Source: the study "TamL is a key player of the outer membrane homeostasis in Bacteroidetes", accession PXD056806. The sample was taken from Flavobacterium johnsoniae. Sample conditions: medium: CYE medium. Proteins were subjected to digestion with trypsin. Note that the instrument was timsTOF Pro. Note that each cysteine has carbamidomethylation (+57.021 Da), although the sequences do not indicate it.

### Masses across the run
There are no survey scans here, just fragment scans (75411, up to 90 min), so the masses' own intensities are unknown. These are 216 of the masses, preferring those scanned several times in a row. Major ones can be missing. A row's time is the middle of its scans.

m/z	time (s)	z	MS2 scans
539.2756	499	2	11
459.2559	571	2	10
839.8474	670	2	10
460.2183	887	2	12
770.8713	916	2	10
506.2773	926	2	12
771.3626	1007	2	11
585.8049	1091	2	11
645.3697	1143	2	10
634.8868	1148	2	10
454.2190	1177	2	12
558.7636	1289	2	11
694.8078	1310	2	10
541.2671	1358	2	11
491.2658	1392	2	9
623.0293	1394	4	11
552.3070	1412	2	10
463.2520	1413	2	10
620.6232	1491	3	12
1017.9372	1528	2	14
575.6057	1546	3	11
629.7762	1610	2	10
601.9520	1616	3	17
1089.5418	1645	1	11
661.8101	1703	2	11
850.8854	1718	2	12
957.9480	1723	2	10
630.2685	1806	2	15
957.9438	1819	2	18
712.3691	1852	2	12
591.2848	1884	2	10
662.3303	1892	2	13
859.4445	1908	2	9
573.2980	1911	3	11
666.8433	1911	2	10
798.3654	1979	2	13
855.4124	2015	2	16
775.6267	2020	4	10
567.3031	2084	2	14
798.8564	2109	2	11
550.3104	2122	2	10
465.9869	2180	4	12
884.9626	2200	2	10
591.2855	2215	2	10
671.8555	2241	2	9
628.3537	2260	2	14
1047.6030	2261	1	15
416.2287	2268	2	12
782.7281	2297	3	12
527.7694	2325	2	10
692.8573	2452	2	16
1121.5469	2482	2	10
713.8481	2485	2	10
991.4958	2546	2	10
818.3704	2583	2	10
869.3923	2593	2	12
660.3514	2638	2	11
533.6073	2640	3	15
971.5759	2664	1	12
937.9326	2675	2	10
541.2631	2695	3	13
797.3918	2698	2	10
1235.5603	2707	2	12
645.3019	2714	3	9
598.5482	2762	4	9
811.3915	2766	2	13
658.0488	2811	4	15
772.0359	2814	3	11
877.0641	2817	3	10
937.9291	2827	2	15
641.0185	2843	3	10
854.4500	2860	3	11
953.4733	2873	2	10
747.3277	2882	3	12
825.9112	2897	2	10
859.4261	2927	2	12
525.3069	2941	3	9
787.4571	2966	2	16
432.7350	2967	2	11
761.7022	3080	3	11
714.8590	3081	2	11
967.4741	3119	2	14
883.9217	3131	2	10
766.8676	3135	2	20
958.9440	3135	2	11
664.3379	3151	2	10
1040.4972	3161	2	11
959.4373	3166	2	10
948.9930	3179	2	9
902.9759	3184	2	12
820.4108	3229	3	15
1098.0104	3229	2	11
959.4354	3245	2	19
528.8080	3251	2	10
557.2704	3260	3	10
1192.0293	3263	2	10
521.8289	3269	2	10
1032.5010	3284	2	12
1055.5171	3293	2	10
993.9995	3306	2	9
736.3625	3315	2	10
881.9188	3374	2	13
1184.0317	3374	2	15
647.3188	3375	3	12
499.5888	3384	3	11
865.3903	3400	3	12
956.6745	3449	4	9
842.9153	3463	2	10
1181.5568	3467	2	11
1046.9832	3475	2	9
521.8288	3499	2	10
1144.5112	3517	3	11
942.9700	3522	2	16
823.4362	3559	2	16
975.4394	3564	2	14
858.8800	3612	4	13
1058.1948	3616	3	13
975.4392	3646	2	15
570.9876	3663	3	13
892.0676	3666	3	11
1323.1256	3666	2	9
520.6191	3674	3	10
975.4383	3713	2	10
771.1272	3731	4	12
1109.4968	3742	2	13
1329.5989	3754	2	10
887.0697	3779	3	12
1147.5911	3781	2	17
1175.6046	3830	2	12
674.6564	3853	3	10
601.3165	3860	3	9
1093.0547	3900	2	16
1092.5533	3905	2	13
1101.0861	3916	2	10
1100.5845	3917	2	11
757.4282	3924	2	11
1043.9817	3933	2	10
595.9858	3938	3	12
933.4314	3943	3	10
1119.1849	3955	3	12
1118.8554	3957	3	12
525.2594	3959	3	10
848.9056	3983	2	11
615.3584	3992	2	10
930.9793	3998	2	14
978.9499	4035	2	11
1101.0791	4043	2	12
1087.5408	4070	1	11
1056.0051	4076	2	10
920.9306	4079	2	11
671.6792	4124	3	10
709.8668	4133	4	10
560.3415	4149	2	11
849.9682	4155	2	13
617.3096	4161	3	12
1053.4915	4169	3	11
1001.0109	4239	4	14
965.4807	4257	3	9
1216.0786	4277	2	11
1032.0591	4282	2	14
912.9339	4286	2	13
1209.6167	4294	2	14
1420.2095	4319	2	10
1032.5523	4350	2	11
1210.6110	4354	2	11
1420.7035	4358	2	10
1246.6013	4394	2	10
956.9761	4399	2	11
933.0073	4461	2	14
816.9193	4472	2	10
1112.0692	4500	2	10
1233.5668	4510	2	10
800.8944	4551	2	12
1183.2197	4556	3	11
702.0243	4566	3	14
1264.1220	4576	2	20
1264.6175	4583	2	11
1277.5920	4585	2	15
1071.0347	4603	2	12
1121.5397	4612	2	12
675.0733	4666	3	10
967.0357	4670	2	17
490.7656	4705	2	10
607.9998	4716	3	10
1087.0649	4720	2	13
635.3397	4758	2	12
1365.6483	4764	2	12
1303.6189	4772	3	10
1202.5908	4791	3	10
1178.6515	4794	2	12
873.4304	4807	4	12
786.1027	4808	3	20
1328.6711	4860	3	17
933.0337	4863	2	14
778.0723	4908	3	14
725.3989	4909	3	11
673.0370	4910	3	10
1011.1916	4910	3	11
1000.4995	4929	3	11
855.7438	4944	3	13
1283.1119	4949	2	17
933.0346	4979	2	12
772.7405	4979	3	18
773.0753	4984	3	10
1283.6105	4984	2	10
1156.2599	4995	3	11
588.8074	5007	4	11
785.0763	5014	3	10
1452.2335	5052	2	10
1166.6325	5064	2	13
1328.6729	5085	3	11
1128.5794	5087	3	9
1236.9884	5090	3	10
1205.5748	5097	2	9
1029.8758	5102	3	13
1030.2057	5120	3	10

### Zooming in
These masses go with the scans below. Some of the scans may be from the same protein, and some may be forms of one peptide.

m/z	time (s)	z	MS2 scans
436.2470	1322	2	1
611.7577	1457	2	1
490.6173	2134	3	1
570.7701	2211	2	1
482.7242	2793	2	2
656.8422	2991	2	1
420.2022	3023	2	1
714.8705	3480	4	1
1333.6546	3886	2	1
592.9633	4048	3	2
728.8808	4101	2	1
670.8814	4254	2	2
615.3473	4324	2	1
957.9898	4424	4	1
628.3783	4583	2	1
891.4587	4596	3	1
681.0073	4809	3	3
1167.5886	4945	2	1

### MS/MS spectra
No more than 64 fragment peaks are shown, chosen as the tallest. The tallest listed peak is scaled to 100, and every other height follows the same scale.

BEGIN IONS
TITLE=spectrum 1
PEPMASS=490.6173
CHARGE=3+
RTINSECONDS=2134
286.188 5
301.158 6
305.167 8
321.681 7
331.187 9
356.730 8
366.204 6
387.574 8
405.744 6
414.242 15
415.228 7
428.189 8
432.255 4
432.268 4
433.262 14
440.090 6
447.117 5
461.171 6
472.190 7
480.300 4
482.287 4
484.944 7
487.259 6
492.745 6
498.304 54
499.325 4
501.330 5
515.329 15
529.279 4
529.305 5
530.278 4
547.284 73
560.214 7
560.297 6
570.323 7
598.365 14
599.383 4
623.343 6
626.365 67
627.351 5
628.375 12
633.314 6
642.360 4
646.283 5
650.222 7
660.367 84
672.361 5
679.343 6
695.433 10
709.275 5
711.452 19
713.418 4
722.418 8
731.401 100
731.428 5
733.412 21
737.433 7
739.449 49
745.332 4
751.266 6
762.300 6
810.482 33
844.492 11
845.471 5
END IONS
Call: VRIEQLAIDEKR
Probability: 99%
Source protein: Outer membrane efflux protein (Fjoh_1671, A5FJB2)
Ion assignments: 286.188 y2-NH3+ | 305.167 b5-NH3++ | 321.681 y5-H2O++ | 366.204 y6++ | 405.744 b7++ | 414.242 y3-H2O+ | 415.228 y3-NH3+ | 432.255 y3+ | 484.944 prec-NH3+++ | 498.304 b4+ | 529.279 y4-H2O+ | 547.284 y4+ | 598.365 a5+ | 626.365 b5+ | 642.360 y5-H2O+ | 660.367 y5+ | 711.452 a6+ | 722.418 b6-NH3+ | 731.401 y6+ | 739.449 b6+ | 810.482 b7+ | 844.492 y7+

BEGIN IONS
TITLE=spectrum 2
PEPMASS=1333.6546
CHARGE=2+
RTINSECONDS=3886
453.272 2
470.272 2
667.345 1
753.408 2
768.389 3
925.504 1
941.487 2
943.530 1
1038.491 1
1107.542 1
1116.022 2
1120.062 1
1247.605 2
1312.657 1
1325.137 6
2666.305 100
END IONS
Call: TAQEPIISTDPTTAEETITTQYQK
Probability: 60%
Source protein: Translation initiation factor IF-2 (infB, A5FJF9), if the peptide is right
Ion assignments: 753.408 b7+ | 768.389 y6+ | 941.487 b9+ | 1247.605 y22++ | 1325.137 prec-NH3++

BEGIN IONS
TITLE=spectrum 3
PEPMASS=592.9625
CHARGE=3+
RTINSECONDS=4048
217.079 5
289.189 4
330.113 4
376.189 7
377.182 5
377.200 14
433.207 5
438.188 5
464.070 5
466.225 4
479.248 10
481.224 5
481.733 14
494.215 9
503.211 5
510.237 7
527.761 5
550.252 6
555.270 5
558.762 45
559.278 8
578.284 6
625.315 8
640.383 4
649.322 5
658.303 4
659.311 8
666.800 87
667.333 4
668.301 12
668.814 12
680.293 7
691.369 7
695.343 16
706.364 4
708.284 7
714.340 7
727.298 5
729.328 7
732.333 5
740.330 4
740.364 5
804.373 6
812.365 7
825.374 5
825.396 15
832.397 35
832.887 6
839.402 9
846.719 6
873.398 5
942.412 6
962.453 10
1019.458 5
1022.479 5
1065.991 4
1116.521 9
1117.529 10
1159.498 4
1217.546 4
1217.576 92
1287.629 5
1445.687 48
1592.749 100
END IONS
Call: IAFLDTPGHEAFTAMR
Probability: 99%
Source protein: Translation initiation factor IF-2 (infB, A5FJF9)
Ion assignments: 376.189 internal-FLD | 377.200 y3+ | 481.733 y8++ | 510.237 y9++ | 550.252 y10-NH3++ | 555.270 y15+++ | 558.762 y10++ | 625.315 y5+ | 658.303 y12-NH3++ | 666.800 y12++ | 714.340 y13-H2O++ | 825.396 y7+ | 832.397 y15++ | 962.453 y8+ | 1019.458 y9+ | 1116.521 y10+ | 1117.529 y10+ M+1 | 1217.576 y11+ | 1445.687 y13+ | 1592.749 y14+

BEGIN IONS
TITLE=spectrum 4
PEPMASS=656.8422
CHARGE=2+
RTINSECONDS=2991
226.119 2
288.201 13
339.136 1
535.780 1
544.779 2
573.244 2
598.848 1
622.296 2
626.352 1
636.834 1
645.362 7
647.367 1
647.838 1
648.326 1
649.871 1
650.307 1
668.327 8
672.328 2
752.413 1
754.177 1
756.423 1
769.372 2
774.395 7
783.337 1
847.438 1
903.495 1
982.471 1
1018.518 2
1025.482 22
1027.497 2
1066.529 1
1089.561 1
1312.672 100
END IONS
Call: [Gln->pyro-Glu]-QLADKEEIDIR
Probability: 90%
Source protein: Translation initiation factor IF-2 (infB, A5FJF9)
Ion assignments: 288.201 y2+ | 535.780 y9-H2O++ | 544.779 y9++ | 645.362 y5+ | 647.838 prec-H2O++ | 648.326 prec-NH3++ | 650.307 b6-H2O+ | 668.327 b6+ | 774.395 y6+ | 1025.482 b9+ | 1312.672 prec+

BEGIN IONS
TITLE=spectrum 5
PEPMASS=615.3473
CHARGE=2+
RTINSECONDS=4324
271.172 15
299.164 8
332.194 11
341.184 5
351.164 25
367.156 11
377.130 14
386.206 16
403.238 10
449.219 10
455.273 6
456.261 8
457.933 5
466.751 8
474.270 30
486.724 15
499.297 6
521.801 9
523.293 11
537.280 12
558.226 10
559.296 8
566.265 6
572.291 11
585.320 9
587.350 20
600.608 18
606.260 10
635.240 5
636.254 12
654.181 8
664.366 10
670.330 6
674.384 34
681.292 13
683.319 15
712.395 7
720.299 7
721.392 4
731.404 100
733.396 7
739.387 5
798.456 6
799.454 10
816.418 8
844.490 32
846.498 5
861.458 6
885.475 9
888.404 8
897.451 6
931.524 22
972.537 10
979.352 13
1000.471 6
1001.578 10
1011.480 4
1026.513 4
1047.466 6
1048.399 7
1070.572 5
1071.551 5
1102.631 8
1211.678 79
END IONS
Call: KEQLAIDEKR
Probability: 90%
Source protein: a variant or close relative of Outer membrane efflux protein (Fjoh_1671, A5FJB2)
Ion assignments: 386.206 b3+ | 499.297 b4+ | 731.404 y6+ | 844.490 y7+ | 972.537 y8+

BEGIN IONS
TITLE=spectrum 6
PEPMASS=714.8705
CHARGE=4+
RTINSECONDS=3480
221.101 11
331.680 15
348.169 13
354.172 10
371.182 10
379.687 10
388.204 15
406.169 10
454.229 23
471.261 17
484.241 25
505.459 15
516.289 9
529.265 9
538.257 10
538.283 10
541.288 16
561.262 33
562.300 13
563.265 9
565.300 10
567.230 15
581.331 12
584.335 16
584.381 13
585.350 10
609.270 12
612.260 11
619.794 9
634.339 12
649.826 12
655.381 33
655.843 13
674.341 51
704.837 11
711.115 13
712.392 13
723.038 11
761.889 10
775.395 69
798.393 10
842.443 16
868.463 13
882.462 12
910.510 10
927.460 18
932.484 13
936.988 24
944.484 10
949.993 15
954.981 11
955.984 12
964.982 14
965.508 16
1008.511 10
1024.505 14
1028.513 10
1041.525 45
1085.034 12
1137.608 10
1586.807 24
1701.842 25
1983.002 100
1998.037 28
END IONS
Call: KENVIAGESGGITQHIGAYGVTLDNGQK
Probability: 90%
Source protein: Translation initiation factor IF-2 (infB, A5FJF9)
Ion assignments: 354.172 b3-H2O+ | 379.687 y7-NH3++ | 388.204 y7++ | 454.229 b4-NH3+ | 471.261 b4+ | 484.241 b10-H2O++ | 561.262 y5+ | 584.335 b5+ | 655.381 b6+ | 674.341 y6+ | 712.392 b7+ | 775.395 y7+ | 954.981 b19-NH3++ | 955.984 y19-H2O++ | 964.982 y19++ | 1008.511 y20++ | 1024.505 b11-H2O+ | 1041.525 b21++ | 1137.608 b12-H2O+ | 1701.842 y16+ | 1983.002 b20+ | 1998.037 y20-H2O+

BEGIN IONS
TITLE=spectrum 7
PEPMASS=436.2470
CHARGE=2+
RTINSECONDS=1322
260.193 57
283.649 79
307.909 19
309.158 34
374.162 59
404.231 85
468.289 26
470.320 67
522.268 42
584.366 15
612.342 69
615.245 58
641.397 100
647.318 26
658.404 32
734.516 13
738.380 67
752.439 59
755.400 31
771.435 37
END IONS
Call: TEGNPILK
Probability: 70%
Source protein: DUF937 domain-containing protein (SAMN05444388_101562, A0A1M5GUL2), if the peptide is right
Ion assignments: 260.193 y2+ | 584.366 y5+ | 641.397 y6+ | 752.439 y7-H2O+

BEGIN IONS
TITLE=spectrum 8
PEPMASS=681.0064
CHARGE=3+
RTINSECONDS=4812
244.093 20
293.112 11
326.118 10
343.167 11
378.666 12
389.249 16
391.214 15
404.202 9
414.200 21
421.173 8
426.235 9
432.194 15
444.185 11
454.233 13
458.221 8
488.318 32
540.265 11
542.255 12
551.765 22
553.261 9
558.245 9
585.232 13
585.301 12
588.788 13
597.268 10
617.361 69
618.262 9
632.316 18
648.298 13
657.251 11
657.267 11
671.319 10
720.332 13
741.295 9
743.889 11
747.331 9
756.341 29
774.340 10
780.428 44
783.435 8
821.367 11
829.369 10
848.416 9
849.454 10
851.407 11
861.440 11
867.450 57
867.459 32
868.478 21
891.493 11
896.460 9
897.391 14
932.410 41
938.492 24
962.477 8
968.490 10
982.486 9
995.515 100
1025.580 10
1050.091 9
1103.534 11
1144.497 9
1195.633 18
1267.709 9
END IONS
Call: none found
Several fragments fit a peptide of similar m/z: VGDAAQMTASLGASYEVLTR, 3+, precursor 680.67. Ions: 389.249 y3+ | 414.200 b5+ | 488.318 y4+ | 542.255 b6+ | 617.361 y5+ | 774.340 b8+ | 780.428 y6+ | 867.459 y7+ | 932.410 b10+ | 938.492 y8+ | 995.515 y9+ | 1195.633 y11+

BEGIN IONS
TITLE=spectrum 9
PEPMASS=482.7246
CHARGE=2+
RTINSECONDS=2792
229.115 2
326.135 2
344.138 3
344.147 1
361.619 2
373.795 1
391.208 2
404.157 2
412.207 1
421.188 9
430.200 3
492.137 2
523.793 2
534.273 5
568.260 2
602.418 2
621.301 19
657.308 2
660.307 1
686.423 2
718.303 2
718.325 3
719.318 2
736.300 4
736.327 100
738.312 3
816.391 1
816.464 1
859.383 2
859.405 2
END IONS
Call: DIDSLMDR
Probability: 99%
Source protein: Protoheme IX farnesyltransferase (ctaB, A5FJD0)
Ion assignments: 229.115 b2+ | 326.135 b3-H2O+ | 344.147 b3+ | 404.157 y3-NH3+ | 421.188 y3+ | 534.273 y4+ | 621.301 y5+ | 718.325 y6-H2O+ | 736.327 y6+

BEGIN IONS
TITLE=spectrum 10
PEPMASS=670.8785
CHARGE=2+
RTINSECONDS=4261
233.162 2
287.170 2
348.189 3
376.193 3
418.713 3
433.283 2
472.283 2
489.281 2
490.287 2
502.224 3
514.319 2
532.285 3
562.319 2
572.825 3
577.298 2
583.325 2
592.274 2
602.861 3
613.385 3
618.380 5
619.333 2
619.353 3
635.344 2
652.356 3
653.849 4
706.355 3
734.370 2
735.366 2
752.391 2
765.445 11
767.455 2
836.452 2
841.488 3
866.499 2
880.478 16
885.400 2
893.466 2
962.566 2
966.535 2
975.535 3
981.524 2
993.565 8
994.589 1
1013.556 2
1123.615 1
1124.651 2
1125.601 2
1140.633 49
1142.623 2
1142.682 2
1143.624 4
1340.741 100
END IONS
Call: SIFLDFKEITK
Probability: 99%
Source protein: Protoheme IX farnesyltransferase (ctaB, A5FJD0)
Ion assignments: 348.189 b3+ | 472.283 y4-H2O+ | 490.287 y4+ | 618.380 y5+ | 765.445 y6+ | 880.478 y7+ | 975.535 y8-H2O+ | 993.565 y8+ | 1123.615 y9-NH3+ | 1140.633 y9+ | 1340.741 prec+

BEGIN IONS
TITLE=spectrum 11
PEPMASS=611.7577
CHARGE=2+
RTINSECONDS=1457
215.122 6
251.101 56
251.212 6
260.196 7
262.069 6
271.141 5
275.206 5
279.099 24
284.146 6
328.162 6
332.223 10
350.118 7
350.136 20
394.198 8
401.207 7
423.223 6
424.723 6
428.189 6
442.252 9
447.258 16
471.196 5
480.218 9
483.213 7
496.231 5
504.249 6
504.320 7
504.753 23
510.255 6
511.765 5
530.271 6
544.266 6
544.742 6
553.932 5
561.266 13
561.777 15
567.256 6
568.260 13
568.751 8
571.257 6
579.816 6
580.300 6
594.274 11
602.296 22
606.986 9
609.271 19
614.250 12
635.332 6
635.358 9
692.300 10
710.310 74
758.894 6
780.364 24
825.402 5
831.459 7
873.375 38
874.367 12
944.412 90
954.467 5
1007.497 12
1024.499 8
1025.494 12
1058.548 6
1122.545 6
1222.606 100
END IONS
Call: unknown

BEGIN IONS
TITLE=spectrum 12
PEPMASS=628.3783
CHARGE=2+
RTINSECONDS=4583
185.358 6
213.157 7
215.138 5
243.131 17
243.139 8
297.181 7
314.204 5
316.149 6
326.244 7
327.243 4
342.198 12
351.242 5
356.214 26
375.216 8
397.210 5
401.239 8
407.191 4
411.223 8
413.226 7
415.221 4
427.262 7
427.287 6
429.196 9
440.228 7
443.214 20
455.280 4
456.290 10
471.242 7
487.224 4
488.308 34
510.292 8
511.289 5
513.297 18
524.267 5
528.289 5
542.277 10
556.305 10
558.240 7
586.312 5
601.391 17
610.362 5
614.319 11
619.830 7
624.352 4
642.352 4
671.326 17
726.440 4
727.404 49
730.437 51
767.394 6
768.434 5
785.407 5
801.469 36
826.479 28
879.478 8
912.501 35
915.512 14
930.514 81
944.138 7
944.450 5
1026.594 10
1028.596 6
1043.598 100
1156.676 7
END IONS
Call: VLLEAEILDLK
Probability: 99%
Source protein: Translation initiation factor IF-2 (infB, A5FJF9)
Ion assignments: 213.157 b2+ | 326.244 b3+ | 401.239 y7++ | 443.214 internal-LEAE | 455.280 b4+ | 471.242 internal-EILD | 488.308 y4+ | 513.297 y9-H2O++ | 601.391 y5+ | 730.437 y6+ | 801.469 y7+ | 912.501 y8-H2O+ | 930.514 y8+ | 1043.598 y9+ | 1156.676 y10+

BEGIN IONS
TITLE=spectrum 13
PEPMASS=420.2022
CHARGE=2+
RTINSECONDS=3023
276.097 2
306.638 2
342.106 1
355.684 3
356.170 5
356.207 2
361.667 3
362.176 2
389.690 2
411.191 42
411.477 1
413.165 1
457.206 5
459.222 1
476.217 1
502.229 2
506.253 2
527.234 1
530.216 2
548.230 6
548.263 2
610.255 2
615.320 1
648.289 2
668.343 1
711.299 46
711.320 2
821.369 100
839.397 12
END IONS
Call: KTDNM[Oxidation]SK
Probability: 90%
Source protein: MFS transporter (BKM63_07360, A0A1J7CM81)
Ion assignments: 411.191 prec-H2O++ | 459.222 b4+ | 610.255 y5+ | 711.299 y6+ | 839.397 prec+

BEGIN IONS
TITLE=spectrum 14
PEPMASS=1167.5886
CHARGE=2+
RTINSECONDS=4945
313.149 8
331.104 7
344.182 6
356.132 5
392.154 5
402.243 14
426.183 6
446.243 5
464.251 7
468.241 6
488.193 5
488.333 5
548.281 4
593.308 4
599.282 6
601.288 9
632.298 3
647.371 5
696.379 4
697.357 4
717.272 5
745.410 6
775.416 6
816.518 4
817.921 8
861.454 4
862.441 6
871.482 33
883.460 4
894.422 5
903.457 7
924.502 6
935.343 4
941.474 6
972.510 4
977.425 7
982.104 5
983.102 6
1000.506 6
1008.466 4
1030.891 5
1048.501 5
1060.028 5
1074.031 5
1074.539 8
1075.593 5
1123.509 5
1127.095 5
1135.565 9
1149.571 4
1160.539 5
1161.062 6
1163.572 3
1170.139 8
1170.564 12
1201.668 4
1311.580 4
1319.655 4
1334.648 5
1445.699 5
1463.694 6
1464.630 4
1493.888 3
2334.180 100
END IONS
Call: GLNIMQTLNYWEPQPFLGGR
Probability: 90%
Source protein: L-ascorbate metabolism protein UlaG, beta-lactamase superfamily (SAMN05444388_102549, A0A1M5JJX9)
Ion assignments: 402.243 y4+ | 871.482 b8+ | 903.457 y15++ | 1000.506 y9+ | 1074.031 y18-NH3++ | 1074.539 y18-NH3++ M+1 | 1334.648 b11+ | 1445.699 b12-H2O+ | 1463.694 b12+

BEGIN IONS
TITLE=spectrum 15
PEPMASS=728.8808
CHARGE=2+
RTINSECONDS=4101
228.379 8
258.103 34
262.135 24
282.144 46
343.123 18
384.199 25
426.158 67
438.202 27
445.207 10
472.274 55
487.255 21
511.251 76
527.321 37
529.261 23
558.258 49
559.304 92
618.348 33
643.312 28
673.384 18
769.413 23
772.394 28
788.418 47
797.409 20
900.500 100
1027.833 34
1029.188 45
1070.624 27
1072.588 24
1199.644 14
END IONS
Call: EQEGLIDISPLDK
Probability: 99%
Source protein: Uncharacterized protein (SAMN05444388_10959, A0A1M6P4B0)
Ion assignments: 258.103 b2+ | 262.135 y2+ | 426.158 b4-H2O+ | 472.274 y4+ | 559.304 y5+ | 769.413 y7-H2O+ | 900.500 y8+ | 1199.644 y11+

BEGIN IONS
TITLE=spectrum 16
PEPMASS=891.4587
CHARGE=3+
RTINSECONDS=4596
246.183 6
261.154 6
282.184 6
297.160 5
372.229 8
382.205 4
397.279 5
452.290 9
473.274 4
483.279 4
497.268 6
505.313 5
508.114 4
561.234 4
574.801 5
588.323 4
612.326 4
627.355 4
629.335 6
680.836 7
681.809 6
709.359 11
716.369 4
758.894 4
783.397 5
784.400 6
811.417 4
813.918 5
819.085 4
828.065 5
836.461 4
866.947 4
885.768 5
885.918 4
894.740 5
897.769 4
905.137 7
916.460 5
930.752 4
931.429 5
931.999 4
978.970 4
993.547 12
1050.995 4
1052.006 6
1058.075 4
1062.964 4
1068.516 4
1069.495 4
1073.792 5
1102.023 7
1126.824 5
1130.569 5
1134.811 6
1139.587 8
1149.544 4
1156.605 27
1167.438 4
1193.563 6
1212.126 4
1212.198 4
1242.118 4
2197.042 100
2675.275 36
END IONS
Call: LIGADAAGNPIYVGPDPVLTQFSDNK
Probability: 90%
Source protein: Outer membrane efflux protein (Fjoh_1671, A5FJB2)
Ion assignments: 261.154 y2+ | 473.274 internal-PIYV | 574.801 y10++ | 612.326 b7+ | 627.355 internal-PIYVGP | 680.836 y12++ | 709.359 y13++ | 758.894 y14++ | 783.397 b9+ | 885.768 prec-NH3+++ | 993.547 b11+ | 1130.569 y10-H2O+ | 1139.587 b12-NH3+ | 1156.605 b12+

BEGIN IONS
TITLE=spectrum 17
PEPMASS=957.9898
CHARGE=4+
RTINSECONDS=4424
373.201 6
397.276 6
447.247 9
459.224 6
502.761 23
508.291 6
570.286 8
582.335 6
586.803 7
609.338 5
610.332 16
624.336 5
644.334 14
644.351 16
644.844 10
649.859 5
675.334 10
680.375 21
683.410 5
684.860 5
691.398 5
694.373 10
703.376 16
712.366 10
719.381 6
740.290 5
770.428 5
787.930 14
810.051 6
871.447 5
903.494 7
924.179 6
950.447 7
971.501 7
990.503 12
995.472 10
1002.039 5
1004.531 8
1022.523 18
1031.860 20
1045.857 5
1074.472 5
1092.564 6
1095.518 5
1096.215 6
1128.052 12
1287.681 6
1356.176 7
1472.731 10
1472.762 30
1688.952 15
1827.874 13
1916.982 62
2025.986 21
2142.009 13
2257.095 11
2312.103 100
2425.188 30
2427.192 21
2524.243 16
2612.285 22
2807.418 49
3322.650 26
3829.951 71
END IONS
Call: GHTVLTAGPSTPVSVLGLDGAATAGDKFNVFEDEKEAK
Probability: 90%
Source protein: Translation initiation factor IF-2 (infB, A5FJF9)
Ion assignments: 502.761 b11-H2O++ | 508.291 b5+ | 609.338 b6+ | 644.334 b14-H2O++ | 680.375 b7+ | 719.381 b8-H2O+ | 787.930 b17++ | 995.472 y8+ | 1004.531 b11-H2O+ | 1022.523 b11+ | 1128.052 y21++ | 1287.681 b14-H2O+ | 1827.874 y16+ | 2142.009 y20+ | 2312.103 y22+ | 2425.188 y23+ | 2524.243 y24+ | 2807.418 y27+

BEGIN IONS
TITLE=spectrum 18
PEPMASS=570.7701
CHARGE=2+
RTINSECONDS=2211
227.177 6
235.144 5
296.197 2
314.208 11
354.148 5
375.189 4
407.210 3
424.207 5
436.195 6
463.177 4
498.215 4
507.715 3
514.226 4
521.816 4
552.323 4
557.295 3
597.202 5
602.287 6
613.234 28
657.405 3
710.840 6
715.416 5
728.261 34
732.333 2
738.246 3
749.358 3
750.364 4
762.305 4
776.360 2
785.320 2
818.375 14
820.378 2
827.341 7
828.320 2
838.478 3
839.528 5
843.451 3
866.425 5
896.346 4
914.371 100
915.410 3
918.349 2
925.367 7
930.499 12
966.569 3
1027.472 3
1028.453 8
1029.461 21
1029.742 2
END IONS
Call: ILSVDDCYR
Probability: 99%
Source protein: DUF937 domain-containing protein (SAMN05444388_101562, A0A1M5GUL2)
Ion assignments: 227.177 b2+ | 296.197 b3-H2O+ | 314.208 b3+ | 498.215 y3+ | 514.226 y8++ | 613.234 y4+ | 728.261 y5+ | 827.341 y6+ | 896.346 y7-H2O+ | 914.371 y7+

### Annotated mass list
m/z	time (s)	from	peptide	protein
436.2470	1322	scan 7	TEGNPILK (uncertain)	DUF937 domain-containing protein (A0A1M5GUL2), if the peptide is right
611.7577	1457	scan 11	not assigned	-
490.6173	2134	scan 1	VRIEQLAIDEKR	Outer membrane efflux protein (A5FJB2)
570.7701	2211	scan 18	ILSVDDCYR	DUF937 domain-containing protein (A0A1M5GUL2)
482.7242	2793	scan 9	DIDSLMDR	ctaB
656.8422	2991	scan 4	[Gln->pyro-Glu]-QLADKEEIDIR	infB
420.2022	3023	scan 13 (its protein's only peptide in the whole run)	KTDNM[Oxidation]SK	MFS transporter (A0A1J7CM81) (rests on one peptide)
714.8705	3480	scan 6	KENVIAGESGGITQHIGAYGVTLDNGQK	infB
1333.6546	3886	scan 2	TAQEPIISTDPTTAEETITTQYQK (uncertain)	infB, if the peptide is right
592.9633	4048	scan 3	IAFLDTPGHEAFTAMR	infB
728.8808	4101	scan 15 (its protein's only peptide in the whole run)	EQEGLIDISPLDK	Uncharacterized protein (A0A1M6P4B0) (rests on one peptide)
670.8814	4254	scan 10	SIFLDFKEITK	ctaB
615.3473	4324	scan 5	KEQLAIDEKR	a variant or close relative of Outer membrane efflux protein (A5FJB2)
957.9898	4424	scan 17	GHTVLTAGPSTPVSVLGLDGAATAGDKFNVFEDEKEAK	infB
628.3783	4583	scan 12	VLLEAEILDLK	infB
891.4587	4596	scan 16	LIGADAAGNPIYVGPDPVLTQFSDNK	Outer membrane efflux protein (A5FJB2)
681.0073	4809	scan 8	not assigned	-
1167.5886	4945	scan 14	GLNIMQTLNYWEPQPFLGGR	L-ascorbate metabolism protein UlaG, beta-lactamase superfamily (A0A1M5JJX9)

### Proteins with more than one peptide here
- Scans 1, 5 and 16: 3 peptides of Outer membrane efflux protein (Fjoh_1671, A5FJB2) or of its close relatives.
- Scans 3, 4, 6, 12 and 17: 5 peptides of Translation initiation factor IF-2 (infB, A5FJF9). These scans cover residues 478-521, 614-624, 680-717 and 822-832 of its 956 residues. Scan 2 may belong here too.
- Scans 9 and 10: 2 peptides of Protoheme IX farnesyltransferase (ctaB, A5FJD0). These scans cover residues 12-22 and 76-83 of its 300 residues.